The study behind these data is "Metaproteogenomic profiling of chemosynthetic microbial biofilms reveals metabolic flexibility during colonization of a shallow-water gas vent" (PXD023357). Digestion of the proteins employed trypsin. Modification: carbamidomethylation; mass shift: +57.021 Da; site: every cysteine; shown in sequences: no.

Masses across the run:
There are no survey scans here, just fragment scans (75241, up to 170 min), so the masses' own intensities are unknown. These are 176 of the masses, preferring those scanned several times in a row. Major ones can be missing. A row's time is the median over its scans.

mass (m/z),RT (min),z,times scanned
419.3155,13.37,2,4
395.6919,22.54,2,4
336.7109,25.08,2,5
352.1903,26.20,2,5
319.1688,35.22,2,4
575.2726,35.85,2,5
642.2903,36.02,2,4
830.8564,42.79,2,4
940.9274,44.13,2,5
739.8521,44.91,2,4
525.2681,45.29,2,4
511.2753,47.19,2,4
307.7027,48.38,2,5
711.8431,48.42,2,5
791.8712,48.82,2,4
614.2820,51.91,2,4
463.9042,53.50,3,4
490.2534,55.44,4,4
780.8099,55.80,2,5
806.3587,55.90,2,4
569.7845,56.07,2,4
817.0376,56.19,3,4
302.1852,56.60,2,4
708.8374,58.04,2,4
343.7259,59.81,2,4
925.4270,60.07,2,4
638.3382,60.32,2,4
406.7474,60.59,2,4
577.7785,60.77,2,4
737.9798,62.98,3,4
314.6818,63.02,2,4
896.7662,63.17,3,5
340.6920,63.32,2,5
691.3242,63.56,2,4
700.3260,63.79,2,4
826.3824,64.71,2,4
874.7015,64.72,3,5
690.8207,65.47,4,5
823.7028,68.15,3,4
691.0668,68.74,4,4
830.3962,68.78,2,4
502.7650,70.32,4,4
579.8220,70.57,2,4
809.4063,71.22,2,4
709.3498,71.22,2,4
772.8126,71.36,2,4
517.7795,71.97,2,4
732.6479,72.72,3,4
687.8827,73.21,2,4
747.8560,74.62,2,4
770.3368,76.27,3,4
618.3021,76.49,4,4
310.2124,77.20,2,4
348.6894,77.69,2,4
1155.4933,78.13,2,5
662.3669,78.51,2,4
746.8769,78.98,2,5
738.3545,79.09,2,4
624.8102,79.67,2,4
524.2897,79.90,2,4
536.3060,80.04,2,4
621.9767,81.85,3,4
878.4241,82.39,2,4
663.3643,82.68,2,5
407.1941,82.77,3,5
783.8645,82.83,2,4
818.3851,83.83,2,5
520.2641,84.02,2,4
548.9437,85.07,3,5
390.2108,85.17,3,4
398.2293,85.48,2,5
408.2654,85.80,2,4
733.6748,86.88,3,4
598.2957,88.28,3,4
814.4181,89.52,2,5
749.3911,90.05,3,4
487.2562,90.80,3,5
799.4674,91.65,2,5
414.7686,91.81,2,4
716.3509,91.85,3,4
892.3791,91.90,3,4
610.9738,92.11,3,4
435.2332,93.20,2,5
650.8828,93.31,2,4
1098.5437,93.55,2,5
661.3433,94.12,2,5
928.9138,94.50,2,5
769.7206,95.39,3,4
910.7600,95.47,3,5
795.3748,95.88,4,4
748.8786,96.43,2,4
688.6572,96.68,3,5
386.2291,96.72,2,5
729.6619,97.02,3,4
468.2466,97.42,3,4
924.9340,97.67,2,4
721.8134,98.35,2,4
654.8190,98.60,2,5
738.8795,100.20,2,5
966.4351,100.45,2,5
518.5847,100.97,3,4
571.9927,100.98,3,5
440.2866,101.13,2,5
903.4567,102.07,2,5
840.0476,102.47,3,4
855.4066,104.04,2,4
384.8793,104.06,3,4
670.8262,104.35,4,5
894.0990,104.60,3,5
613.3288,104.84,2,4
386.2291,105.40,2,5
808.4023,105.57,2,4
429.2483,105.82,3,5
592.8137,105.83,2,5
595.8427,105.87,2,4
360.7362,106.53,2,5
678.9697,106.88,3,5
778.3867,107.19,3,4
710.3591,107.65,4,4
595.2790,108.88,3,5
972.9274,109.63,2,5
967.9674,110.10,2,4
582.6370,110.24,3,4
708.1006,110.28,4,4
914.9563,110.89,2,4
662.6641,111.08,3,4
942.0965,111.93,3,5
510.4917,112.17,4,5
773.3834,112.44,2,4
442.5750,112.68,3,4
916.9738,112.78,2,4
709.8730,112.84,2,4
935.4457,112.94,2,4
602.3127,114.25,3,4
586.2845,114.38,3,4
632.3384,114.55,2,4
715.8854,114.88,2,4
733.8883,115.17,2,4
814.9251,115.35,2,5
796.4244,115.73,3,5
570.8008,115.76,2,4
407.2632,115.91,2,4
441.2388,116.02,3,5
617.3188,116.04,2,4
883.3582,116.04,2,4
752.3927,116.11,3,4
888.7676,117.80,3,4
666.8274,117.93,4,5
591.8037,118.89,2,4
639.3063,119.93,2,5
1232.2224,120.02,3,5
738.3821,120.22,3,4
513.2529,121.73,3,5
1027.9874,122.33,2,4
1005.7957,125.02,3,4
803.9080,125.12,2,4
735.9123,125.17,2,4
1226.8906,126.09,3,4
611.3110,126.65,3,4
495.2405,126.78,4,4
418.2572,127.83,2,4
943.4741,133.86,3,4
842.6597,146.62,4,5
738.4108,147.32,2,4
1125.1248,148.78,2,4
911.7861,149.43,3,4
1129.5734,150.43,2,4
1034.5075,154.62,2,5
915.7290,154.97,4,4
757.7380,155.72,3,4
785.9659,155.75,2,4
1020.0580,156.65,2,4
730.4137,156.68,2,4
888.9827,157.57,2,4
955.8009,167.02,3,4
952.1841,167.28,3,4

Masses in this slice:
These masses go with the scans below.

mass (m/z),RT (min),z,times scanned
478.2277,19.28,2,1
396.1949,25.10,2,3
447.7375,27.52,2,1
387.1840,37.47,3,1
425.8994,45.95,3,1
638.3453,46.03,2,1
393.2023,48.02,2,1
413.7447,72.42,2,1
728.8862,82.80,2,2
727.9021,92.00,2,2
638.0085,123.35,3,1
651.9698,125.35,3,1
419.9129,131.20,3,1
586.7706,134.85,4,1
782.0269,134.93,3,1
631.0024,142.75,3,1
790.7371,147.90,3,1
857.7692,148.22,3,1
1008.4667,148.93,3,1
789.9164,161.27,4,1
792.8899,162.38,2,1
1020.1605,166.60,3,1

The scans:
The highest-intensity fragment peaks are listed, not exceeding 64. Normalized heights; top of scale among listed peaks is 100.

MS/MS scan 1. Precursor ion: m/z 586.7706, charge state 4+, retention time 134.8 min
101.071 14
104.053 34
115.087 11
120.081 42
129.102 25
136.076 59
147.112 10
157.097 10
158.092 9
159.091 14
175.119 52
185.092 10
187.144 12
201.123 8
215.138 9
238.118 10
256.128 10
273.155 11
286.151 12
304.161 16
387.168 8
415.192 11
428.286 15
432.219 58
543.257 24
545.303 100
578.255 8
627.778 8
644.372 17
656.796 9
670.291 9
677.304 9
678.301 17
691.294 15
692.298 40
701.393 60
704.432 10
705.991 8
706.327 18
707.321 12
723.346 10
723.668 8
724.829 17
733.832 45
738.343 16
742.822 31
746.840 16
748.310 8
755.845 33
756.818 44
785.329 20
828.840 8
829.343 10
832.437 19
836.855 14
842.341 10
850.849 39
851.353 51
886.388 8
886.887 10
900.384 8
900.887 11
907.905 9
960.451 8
Peaks accounted for: imm Q = 101.071, imm M = 104.053, internal-VG-CO = 129.102, imm Y = 136.076, internal-VG = 157.097, y1-NH3 = 158.092, y1 = 175.119, internal-PS = 185.092, internal-TL-CO = 187.144, internal-TL = 215.138, internal-PSA-H2O = 238.118, internal-PSA = 256.128, y4²⁺ = 273.155, y2-H2O = 286.151, y2 = 304.161, b4 = 387.168, y3-NH3 = 415.192, y3 = 432.219, b6 = 543.257, y4 = 545.303, y5 = 644.372, y11²⁺ = 656.796, y6 = 701.393, b7 = 706.327, y12²⁺ = 707.321, y13-H2O²⁺ = 746.840, y13²⁺ = 755.845, y7 = 832.437
Proposed peptide: MPSAVGYQPTLAEEMGVLQER, carrying a calcium ion in place of two protons (+37.947 Da) at an undetermined site
Estimated confidence: highly likely

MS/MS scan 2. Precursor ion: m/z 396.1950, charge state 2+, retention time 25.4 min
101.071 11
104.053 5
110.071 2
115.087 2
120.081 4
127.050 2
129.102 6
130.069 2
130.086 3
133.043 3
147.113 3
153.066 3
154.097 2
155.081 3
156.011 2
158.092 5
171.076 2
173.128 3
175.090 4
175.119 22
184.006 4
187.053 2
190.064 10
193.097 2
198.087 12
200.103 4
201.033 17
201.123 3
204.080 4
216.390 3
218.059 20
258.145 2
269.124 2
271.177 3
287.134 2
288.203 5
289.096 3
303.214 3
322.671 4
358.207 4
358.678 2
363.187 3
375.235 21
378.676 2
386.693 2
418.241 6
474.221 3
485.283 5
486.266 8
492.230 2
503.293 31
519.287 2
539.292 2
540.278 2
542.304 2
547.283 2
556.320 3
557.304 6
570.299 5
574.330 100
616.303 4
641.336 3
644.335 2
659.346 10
Peaks accounted for: imm Q = 101.071, imm C(cam) = 133.043, y1-NH3 = 158.092, internal-SL-CO = 173.128, y1 = 175.119, a2 = 190.064, internal-AQ = 200.103, internal-SL = 201.123, b2 = 218.059, internal-AQS-H2O = 269.124, y2-NH3 = 271.177, internal-AQS = 287.134, y2 = 288.203, b3 = 289.096, y3-NH3 = 358.207, y6-H2O²⁺ = 358.678, y3 = 375.235, y4-H2O = 485.283, y4-NH3 = 486.266, y4 = 503.293, y5-H2O = 556.320, y5-NH3 = 557.304, y5 = 574.330
Proposed peptide: GCAQSLR
Estimated confidence: highly likely

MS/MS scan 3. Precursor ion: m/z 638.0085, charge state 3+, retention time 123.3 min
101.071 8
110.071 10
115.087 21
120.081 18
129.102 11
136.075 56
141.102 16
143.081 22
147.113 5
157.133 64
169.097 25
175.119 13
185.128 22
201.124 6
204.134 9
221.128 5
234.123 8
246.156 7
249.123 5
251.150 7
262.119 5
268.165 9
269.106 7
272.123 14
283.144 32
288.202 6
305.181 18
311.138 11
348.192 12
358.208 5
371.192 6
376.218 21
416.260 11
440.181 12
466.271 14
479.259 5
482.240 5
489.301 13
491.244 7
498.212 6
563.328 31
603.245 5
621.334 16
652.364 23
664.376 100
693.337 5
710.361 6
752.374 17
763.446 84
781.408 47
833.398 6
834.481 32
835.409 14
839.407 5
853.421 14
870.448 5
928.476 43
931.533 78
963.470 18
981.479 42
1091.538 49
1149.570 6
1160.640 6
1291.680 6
Peaks accounted for: imm Q = 101.071, imm H = 110.071, a2 = 115.087, imm F = 120.081, internal-PA-CO = 141.102, b2 = 143.081, internal-PA = 169.097, y1 = 175.119, internal-VT = 201.124, internal-TF-CO = 221.128, internal-TF = 249.123, internal-LH = 251.150, internal-PAV = 268.165, internal-HM = 269.106, b3 = 272.123, y2 = 288.202, internal-VTF = 348.192, b4 = 371.192, y3 = 416.260, y8²⁺ = 466.271, internal-EVLH = 479.259, b9-H2O²⁺ = 482.240, b9²⁺ = 491.244, internal-HMTQ = 498.212, y4 = 563.328, b6 = 621.334, y5 = 664.376, b7 = 752.374, y6 = 763.446, y7 = 834.481, b8-H2O = 835.409, b8 = 853.421, y8 = 931.533, b9-H2O = 963.470, b9 = 981.479, b11 = 1149.570, y10 = 1160.640, y11 = 1291.680
Proposed peptide: AAEVLHMTQPAVTFQIR
Estimated confidence: almost certain

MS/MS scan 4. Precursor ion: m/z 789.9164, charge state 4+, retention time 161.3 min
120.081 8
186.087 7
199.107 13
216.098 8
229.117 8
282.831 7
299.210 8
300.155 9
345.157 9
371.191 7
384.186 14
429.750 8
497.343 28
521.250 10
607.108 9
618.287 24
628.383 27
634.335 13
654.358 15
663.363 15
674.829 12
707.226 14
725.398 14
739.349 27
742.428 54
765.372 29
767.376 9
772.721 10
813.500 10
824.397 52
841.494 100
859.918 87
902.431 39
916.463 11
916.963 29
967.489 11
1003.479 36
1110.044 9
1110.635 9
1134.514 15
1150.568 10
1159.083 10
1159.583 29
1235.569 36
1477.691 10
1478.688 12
Peaks accounted for: no assignments
Proposed peptide: unknown

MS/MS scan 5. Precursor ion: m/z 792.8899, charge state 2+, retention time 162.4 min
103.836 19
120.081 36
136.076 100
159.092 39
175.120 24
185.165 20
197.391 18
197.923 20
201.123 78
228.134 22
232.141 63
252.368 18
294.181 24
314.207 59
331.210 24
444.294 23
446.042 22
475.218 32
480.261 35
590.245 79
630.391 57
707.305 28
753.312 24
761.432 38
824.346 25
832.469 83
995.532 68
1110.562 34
Peaks accounted for: imm Y = 136.076, y1 = 175.120, y2 = 232.141, y3 = 331.210, y4 = 444.294, b4 = 475.218, b5 = 590.245, y6 = 630.391, b6 = 753.312, y7 = 761.432, b7 = 824.346, y8 = 832.469, y9 = 995.532, y10 = 1110.562
Proposed peptide: (pyro)-QSYLDYAMSVIVGR
Estimated confidence: almost certain

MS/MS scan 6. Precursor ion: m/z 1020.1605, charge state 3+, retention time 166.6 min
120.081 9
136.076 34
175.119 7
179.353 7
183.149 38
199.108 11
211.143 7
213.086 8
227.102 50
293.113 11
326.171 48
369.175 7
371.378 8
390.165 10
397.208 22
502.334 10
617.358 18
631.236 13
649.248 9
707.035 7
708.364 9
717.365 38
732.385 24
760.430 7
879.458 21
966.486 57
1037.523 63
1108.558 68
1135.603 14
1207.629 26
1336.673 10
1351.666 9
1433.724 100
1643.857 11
Peaks accounted for: no assignments
Proposed peptide: unassigned

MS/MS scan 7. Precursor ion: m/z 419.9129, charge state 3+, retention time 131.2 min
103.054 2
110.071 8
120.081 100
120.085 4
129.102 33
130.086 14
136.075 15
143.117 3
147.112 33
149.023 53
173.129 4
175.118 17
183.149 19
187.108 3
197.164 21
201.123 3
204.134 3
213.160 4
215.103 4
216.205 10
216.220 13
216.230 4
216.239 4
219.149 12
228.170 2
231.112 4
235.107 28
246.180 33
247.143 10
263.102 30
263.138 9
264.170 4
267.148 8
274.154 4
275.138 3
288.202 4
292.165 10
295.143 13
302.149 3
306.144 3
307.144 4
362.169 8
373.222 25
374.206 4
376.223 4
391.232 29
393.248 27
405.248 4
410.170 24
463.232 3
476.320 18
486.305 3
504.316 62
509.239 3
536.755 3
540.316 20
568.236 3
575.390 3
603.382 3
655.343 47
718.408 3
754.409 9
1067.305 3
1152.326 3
Peaks accounted for: imm F = 120.081, y1-H2O = 129.102, y1-NH3 = 130.086, imm Y = 136.075, y1 = 147.112, internal-VD-CO = 187.108, internal-VL = 213.160, internal-VD = 215.103, internal-FV-CO = 219.149, y2-H2O = 228.170, internal-DF-CO = 235.107, y2 = 246.180, internal-FV = 247.143, internal-DF = 263.102, internal-YV = 263.138, a2 = 264.170, internal-FF-CO = 267.148, b2-H2O = 274.154, b2-NH3 = 275.138, b2 = 292.165, internal-FF = 295.143, internal-VDF = 362.169, b3-H2O = 373.222, b3-NH3 = 374.206, y3-NH3 = 376.223, b3 = 391.232, y3 = 393.248, internal-DFF = 410.170, a4 = 476.320, b4-H2O = 486.305, b4 = 504.316, internal-VDFF = 509.239, y4 = 540.316, a5 = 575.390, b5 = 603.382, y5 = 655.343, b6 = 718.408, y6 = 754.409
Proposed peptide: KYVLVDFFVK
Estimated confidence: almost certain

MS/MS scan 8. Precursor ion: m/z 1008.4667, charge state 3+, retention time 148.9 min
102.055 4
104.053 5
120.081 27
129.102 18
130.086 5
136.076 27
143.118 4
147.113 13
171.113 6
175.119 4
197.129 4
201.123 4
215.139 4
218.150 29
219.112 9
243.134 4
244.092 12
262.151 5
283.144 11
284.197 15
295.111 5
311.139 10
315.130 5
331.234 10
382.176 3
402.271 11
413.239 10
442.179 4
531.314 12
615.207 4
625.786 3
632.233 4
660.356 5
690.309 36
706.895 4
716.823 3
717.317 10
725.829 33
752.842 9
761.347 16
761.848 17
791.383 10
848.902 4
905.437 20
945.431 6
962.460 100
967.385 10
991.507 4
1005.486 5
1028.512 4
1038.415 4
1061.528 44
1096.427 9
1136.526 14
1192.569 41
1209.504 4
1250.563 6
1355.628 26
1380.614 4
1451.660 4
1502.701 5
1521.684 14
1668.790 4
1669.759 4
Peaks accounted for: no assignments
Proposed peptide: unassigned

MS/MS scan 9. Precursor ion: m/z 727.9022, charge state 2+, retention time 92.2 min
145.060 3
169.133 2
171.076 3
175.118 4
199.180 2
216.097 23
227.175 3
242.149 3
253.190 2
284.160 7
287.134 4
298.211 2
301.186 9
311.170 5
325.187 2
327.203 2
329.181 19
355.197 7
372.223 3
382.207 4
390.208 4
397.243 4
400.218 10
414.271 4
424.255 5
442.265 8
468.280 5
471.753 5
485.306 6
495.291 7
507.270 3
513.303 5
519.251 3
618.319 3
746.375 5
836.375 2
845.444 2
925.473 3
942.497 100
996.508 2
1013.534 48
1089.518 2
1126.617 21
Peaks accounted for: b2 = 145.060, y1 = 175.118, internal-LL-CO = 199.180, b3 = 216.097, internal-LL = 227.175, internal-GAL = 242.149, internal-ALL = 298.211, a4 = 301.186, b4-H2O = 311.170, internal-PVQ = 325.187, internal-VQV = 327.203, b4 = 329.181, y3 = 390.208, a5 = 414.271, b5-H2O = 424.255, b5 = 442.265, y8²⁺ = 471.753, a6 = 485.306, b6-H2O = 495.291, y9²⁺ = 507.270, b6 = 513.303, y4 = 519.251, y5 = 618.319, y6 = 746.375, y7 = 845.444, y8-NH3 = 925.473, y8 = 942.497, y9-NH3 = 996.508, y9 = 1013.534, y10 = 1126.617
Proposed peptide: SGALLAPVQVESQR
Estimated confidence: almost certain

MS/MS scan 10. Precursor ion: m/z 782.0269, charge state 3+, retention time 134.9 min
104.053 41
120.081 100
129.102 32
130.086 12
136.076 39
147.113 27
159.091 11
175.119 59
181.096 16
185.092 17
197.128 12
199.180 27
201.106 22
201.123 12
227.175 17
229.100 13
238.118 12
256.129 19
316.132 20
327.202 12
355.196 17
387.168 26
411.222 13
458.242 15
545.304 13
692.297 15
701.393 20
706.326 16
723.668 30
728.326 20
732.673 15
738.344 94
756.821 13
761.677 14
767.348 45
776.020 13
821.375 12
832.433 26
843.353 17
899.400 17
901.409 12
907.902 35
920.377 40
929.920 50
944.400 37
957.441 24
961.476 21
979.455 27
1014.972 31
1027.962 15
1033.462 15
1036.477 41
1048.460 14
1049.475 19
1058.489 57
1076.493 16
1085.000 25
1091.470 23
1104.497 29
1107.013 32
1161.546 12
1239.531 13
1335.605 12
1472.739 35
The same neutral mass and time as scan 1, whose b4, b7, y4, y6 and y7 recur. So this is probably the same peptide, though this scan can't settle it alone.
Peaks accounted for: no assignments
Proposed peptide: no peptide assigned

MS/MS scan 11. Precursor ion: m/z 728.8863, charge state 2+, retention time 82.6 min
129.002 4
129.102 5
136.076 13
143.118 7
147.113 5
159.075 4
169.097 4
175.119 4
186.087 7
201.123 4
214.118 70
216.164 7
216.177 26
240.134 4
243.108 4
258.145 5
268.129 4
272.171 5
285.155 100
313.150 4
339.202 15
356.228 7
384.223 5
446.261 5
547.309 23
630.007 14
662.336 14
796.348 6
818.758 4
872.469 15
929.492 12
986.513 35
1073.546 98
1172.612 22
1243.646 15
Peaks accounted for: y1-H2O = 129.102, y1 = 147.113, internal-NA = 186.087, b2 = 214.118, internal-AVS-H2O = 240.134, internal-AVS = 258.145, b3-NH3 = 268.129, b3 = 285.155, a4 = 356.228, b4 = 384.223, y4 = 446.261, y5 = 547.309, y6 = 662.336, y8 = 872.469, y9 = 929.492, y10 = 986.513, y11 = 1073.546, y12 = 1172.612, y13 = 1243.646
Proposed peptide: VNAVSGGPIDTDALK
Estimated confidence: almost certain

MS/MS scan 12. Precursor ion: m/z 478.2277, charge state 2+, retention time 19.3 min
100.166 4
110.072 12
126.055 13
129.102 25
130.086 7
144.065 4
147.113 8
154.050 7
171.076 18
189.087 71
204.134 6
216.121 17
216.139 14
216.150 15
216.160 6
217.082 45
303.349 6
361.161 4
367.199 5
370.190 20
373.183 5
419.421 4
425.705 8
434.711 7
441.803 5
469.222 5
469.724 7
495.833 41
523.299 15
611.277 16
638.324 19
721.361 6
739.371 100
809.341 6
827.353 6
Peaks accounted for: y1-H2O = 129.102, y1-NH3 = 130.086, y1 = 147.113, a2 = 189.087, y2 = 204.134, b2 = 217.082, y3 = 367.199, y6²⁺ = 370.190, internal-TDR = 373.183, y7-H2O²⁺ = 425.705, y7²⁺ = 434.711, prec-H2O²⁺ = 469.222, y4 = 523.299, y5 = 638.324, y6-H2O = 721.361, y6 = 739.371, b7 = 809.341
Proposed peptide: SETDRYGK
Estimated confidence: almost certain

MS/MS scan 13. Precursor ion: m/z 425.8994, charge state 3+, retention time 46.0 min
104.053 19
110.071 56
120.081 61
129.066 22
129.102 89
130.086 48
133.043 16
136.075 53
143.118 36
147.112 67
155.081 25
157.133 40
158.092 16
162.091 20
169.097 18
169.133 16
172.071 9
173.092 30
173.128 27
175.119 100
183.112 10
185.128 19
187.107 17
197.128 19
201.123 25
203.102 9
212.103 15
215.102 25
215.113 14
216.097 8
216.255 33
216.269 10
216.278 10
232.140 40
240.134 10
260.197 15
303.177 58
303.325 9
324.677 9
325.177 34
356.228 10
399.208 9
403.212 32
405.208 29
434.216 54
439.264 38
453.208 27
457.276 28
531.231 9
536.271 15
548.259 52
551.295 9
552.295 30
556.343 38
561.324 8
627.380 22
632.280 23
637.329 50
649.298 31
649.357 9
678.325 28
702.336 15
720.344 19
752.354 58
Peaks accounted for: imm M = 104.053, b3-H2O²⁺ = 120.081, y1-NH3 = 158.092, b2-NH3 = 169.097, y1 = 175.119, y2-NH3 = 215.113, y2 = 232.140, b3-NH3 = 240.134, y3 = 303.177, b4 = 356.228, y4 = 434.216, b5-H2O = 439.264, b5 = 457.276, y5-NH3 = 531.231, y5 = 548.259, b6 = 556.343, b7 = 627.380, y6-NH3 = 632.280, y7-H2O = 702.336, y7 = 720.344
Proposed peptide: KGAVTVATNMAGR
Estimated confidence: almost certain

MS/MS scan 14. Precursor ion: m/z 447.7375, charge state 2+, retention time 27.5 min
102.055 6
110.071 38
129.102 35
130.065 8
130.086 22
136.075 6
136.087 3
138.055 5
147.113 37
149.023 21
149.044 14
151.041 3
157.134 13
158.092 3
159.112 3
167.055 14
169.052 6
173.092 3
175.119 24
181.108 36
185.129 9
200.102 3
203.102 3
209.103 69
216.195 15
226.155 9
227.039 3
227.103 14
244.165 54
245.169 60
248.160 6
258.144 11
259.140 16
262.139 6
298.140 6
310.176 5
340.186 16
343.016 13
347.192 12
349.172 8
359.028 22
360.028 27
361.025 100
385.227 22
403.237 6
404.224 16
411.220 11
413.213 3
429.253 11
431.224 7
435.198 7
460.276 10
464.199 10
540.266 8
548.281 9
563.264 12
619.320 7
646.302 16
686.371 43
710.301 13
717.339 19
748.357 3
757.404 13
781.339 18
Peaks accounted for: imm E = 102.055, imm H = 110.071, y1-H2O = 129.102, y1-NH3 = 130.086, y1 = 147.113, a2 = 181.108, b2 = 209.103, y2-H2O = 258.144, internal-APE = 298.140, internal-PEI = 340.186, y3 = 347.192, internal-APEI = 411.220, b4 = 435.198, y4 = 460.276, internal-PEIAE = 540.266, b5 = 548.281, b6 = 619.320, y6 = 686.371, b7 = 748.357, y7 = 757.404
Proposed peptide: HAPEIAEK
Estimated confidence: almost certain

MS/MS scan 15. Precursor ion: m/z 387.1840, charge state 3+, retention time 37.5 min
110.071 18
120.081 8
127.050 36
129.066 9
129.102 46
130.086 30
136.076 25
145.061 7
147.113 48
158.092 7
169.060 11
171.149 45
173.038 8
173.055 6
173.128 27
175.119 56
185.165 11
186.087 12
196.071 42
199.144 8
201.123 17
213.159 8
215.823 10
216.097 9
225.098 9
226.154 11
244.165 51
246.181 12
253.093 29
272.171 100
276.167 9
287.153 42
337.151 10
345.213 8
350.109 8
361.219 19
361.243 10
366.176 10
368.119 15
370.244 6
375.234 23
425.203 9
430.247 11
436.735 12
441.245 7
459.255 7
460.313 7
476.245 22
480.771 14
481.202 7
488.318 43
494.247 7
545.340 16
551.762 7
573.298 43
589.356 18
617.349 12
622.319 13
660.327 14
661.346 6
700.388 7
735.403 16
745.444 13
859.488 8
Peaks accounted for: imm H = 110.071, y1-H2O = 129.102, y1-NH3 = 130.086, imm Y = 136.076, a2 = 145.061, y1 = 147.113, b2 = 173.055, y2-H2O = 226.154, y2 = 244.165, y3 = 345.213, internal-DHL = 366.176, internal-DDH = 368.119, y7²⁺ = 436.735, y4-H2O = 441.245, y4 = 459.255, internal-DDHL = 481.202, y8²⁺ = 494.247, y9²⁺ = 551.762, y5 = 622.319, y6 = 735.403
Proposed peptide: GDDHLYNTPK
Estimated confidence: almost certain

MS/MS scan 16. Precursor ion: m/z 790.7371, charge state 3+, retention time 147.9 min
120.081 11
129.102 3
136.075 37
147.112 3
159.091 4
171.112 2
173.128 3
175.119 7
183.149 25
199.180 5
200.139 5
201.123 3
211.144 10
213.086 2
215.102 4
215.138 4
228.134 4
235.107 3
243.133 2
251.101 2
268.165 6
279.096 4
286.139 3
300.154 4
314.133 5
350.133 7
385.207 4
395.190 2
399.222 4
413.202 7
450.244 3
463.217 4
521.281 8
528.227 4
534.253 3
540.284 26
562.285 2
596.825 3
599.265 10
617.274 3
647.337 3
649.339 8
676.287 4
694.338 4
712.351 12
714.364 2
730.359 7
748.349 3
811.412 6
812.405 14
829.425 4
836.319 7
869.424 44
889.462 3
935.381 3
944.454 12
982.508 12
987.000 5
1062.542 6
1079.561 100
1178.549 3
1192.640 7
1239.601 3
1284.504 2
Peaks accounted for: y1-H2O = 129.102, imm Y = 136.075, y1 = 147.112, internal-GI = 171.112, internal-IN-CO = 200.139, a2 = 215.138, internal-IN = 228.134, b2 = 243.133, internal-GID = 286.139, y7-NH3²⁺ = 395.190, y4 = 521.281, b9²⁺ = 540.284, b10²⁺ = 596.825, b15²⁺ = 811.412, b7-NH3 = 812.405, b7 = 829.425, b18²⁺ = 982.508, b9-NH3 = 1062.542, b9 = 1079.561, y11 = 1178.549, b10 = 1192.640
Proposed peptide: LETKIDEIHINSNGGIDNYPK
Estimated confidence: about even

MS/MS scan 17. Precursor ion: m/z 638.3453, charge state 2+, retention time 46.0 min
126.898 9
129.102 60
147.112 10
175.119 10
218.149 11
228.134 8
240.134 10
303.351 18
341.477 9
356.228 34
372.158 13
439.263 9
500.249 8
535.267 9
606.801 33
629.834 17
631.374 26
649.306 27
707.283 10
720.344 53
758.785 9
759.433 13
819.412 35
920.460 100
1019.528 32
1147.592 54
Same neutral mass as scan 13, in a different charge state and at about the same time. The peaks in common include scan 13's b4, y1 and y7.
Peaks accounted for: y1 = 175.119, internal-GAV = 228.134, b3-NH3 = 240.134, b4 = 356.228, b5-H2O = 439.263, prec-NH3²⁺ = 629.834, y6 = 649.306, y7 = 720.344, y8 = 819.412, y9 = 920.460, y10 = 1019.528, y12 = 1147.592
Proposed peptide: KGAVTVATNMAGR
Estimated confidence: almost certain

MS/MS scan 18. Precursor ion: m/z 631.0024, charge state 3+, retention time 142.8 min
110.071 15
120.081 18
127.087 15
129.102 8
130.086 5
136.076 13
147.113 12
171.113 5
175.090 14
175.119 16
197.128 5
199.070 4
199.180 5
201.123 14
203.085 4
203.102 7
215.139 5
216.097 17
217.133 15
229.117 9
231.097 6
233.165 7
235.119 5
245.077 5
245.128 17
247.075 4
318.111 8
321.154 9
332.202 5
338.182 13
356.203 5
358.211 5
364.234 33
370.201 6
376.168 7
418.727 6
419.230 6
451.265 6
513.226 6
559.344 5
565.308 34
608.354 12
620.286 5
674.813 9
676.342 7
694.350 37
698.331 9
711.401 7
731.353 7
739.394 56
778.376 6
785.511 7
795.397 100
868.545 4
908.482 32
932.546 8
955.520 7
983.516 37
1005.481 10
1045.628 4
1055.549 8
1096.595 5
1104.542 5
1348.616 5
Peaks accounted for: imm H = 110.071, imm F = 120.081, imm Y = 136.076, y1 = 175.119, internal-IT-H2O = 197.128, a2 = 199.180, internal-TE-CO = 203.102, internal-IT = 215.139, internal-PF-CO = 217.133, internal-TE = 231.097, internal-HP = 235.119, internal-PF = 245.128, y2-NH3 = 321.154, y2 = 338.182, internal-PFI = 358.211, b3 = 364.234, b6²⁺ = 370.201, internal-PFM = 376.168, b7²⁺ = 418.727, b7²⁺ iso1 = 419.230, y3 = 451.265, internal-HPFM = 513.226, y4 = 565.308, b5 = 608.354, internal-PFMPF = 620.286, y5-H2O = 676.342, y5 = 694.350, a6 = 711.401, b6 = 739.394, y6-NH3 = 778.376, y6 = 795.397, y7 = 908.482, a8 = 955.520, b8 = 983.516, y8 = 1055.549, b9 = 1096.595
Proposed peptide: LLHPFMPFITENLYR
Estimated confidence: almost certain

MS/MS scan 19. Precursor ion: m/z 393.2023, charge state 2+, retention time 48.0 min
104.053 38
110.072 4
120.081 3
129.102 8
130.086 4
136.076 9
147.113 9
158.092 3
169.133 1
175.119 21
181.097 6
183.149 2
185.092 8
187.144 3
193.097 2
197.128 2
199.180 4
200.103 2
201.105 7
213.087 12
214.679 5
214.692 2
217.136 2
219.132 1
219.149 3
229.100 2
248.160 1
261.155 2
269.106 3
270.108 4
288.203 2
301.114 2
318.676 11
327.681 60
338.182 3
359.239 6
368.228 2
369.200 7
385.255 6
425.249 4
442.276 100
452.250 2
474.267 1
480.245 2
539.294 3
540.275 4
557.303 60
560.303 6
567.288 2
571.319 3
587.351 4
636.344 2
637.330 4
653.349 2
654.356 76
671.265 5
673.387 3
Peaks accounted for: imm M = 104.053, y1-NH3 = 158.092, y1 = 175.119, internal-PD-CO = 185.092, a2 = 201.105, internal-PD = 213.087, b2 = 229.100, internal-PDG = 270.108, y2 = 288.203, y6-H2O²⁺ = 318.676, y6²⁺ = 327.681, y3-NH3 = 368.228, y3 = 385.255, y4-NH3 = 425.249, y4 = 442.276, internal-PDGPL = 480.245, y5-H2O = 539.294, y5-NH3 = 540.275, y5 = 557.303, y6-H2O = 636.344, y6-NH3 = 637.330, y6 = 654.356
Proposed peptide: MPDGPLR
Estimated confidence: almost certain

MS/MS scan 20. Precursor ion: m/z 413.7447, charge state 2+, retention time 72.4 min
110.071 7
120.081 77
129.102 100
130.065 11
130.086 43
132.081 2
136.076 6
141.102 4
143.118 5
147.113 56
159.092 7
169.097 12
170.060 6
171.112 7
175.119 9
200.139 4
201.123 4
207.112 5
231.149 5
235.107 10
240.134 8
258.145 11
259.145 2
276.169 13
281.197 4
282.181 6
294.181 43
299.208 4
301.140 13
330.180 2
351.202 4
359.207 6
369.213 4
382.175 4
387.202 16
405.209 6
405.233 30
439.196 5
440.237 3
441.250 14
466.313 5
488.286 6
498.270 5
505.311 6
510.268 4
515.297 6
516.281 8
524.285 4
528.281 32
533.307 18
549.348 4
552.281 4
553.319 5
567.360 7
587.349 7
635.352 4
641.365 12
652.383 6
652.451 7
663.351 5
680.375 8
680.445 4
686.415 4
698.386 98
Peaks accounted for: imm F = 120.081, y1-H2O = 129.102, y1-NH3 = 130.086, internal-GI-CO = 143.118, y1 = 147.113, b2-NH3 = 169.097, internal-GI = 171.112, internal-IS = 201.123, internal-SF-CO = 207.112, internal-SF = 235.107, internal-GIS-H2O = 240.134, internal-GIS = 258.145, y2-H2O = 276.169, b3-H2O = 281.197, b3-NH3 = 282.181, y2 = 294.181, b3 = 299.208, b4-NH3 = 369.213, internal-SFF = 382.175, prec-NH3²⁺ = 405.233, y3 = 441.250, a5 = 505.311, y4-H2O = 510.268, b5-H2O = 515.297, b5-NH3 = 516.281, y4 = 528.281, b5 = 533.307, y5 = 641.365, a6 = 652.383, b6-NH3 = 663.351, b6 = 680.375, y6 = 698.386
Proposed peptide: KGISFFK
Estimated confidence: almost certain

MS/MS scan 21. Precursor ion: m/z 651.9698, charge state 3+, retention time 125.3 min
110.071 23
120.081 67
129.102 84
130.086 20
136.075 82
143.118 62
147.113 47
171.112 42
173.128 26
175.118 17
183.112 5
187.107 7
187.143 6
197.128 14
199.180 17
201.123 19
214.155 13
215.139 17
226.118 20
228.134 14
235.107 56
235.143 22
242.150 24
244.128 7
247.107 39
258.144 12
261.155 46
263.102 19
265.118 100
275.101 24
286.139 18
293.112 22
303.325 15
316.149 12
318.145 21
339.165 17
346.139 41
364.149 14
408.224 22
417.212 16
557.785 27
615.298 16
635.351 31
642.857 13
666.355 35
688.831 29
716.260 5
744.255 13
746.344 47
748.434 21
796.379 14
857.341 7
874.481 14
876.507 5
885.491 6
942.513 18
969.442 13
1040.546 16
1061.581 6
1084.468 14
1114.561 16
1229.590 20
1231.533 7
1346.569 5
Peaks accounted for: imm H = 110.071, imm F = 120.081, y1-H2O = 129.102, y1-NH3 = 130.086, imm Y = 136.075, internal-AV-CO = 143.118, y1 = 147.113, internal-AV = 171.112, internal-IN = 228.134, internal-YA = 235.107, y2-NH3 = 244.128, y2 = 261.155, internal-DF = 263.102, a2 = 265.118, b2-H2O = 275.101, internal-AVD = 286.139, b2 = 293.112, b3-H2O = 346.139, b3 = 364.149, y3 = 408.224, y10²⁺ = 557.785, y11²⁺ = 615.298, y5 = 635.351, y12²⁺ = 688.831, y13²⁺ = 746.344, y6 = 748.434, y7 = 885.491, y8 = 942.513, y10 = 1114.561, y11 = 1229.590
Proposed peptide: EYAVDFDGDGHINLFNK
Estimated confidence: almost certain

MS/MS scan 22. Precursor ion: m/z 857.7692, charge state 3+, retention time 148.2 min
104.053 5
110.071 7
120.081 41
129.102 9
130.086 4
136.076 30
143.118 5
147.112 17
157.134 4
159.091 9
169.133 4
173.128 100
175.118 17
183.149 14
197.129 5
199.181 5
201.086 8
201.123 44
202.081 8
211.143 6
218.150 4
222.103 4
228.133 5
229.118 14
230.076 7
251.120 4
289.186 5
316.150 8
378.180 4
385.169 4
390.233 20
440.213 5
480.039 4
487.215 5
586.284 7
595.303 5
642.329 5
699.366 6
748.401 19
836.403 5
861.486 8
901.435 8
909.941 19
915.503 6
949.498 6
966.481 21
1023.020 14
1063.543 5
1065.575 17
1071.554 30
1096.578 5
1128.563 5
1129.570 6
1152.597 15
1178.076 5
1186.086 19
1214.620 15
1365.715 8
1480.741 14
Peaks accounted for: imm M = 104.053, imm H = 110.071, imm F = 120.081, y1-H2O = 129.102, y1-NH3 = 130.086, y1 = 147.112, a2 = 173.128, internal-PI-CO = 183.149, b2 = 201.123, internal-SN = 202.081, internal-PI = 211.143, y2 = 218.150, internal-LN = 228.133, internal-ID = 229.118, internal-DN = 230.076, y3 = 289.186, b3 = 316.150, y4 = 390.233, internal-IDNP = 440.213, y7 = 748.401, y8 = 861.486, y17-NH3²⁺ = 901.435, y17²⁺ = 909.941, y18²⁺ = 966.481, y19²⁺ = 1023.020, y10 = 1065.575, y20²⁺ = 1071.554, y21²⁺ = 1128.563, y11 = 1152.597, y22²⁺ = 1186.086, y13 = 1365.715, y14 = 1480.741
Proposed peptide: SIDNPILSNHN(deam)NVSGFLNMLTAAK
Estimated confidence: more likely than not
Close rivals: SIDNPILSNHNN(deam)VSGFLNMLTAAK (less likely); SIDNPILSN(deam)HNNVSGFLNMLTAAK (less likely)

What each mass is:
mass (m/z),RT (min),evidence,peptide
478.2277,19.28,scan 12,SETDRYGK
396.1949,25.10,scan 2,GCAQSLR
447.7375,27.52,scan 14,HAPEIAEK
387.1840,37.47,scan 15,GDDHLYNTPK
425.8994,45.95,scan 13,KGAVTVATNMAGR
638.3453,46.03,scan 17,KGAVTVATNMAGR
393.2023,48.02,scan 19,MPDGPLR
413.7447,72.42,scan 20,KGISFFK
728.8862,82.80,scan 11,VNAVSGGPIDTDALK
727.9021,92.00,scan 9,SGALLAPVQVESQR
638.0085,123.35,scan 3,AAEVLHMTQPAVTFQIR
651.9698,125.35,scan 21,EYAVDFDGDGHINLFNK
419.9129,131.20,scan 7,KYVLVDFFVK
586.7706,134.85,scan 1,MPSAVGYQPTLAEEMGVLQER with a calcium ion in place of two protons (+37.947 Da) (unlocalised)
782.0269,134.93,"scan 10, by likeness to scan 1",MPSAVGYQPTLAEEMGVLQER + a calcium ion in place of two protons (+37.947 Da) (site open)
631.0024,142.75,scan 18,LLHPFMPFITENLYR
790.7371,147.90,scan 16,LETKIDEIHINSNGGIDNYPK (only a guess)
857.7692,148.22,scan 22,SIDNPILSNHN(deam)NVSGFLNMLTAAK (site uncertain)
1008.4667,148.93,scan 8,not assigned
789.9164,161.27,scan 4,not assigned
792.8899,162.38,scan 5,(pyro)-QSYLDYAMSVIVGR
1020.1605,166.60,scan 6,not assigned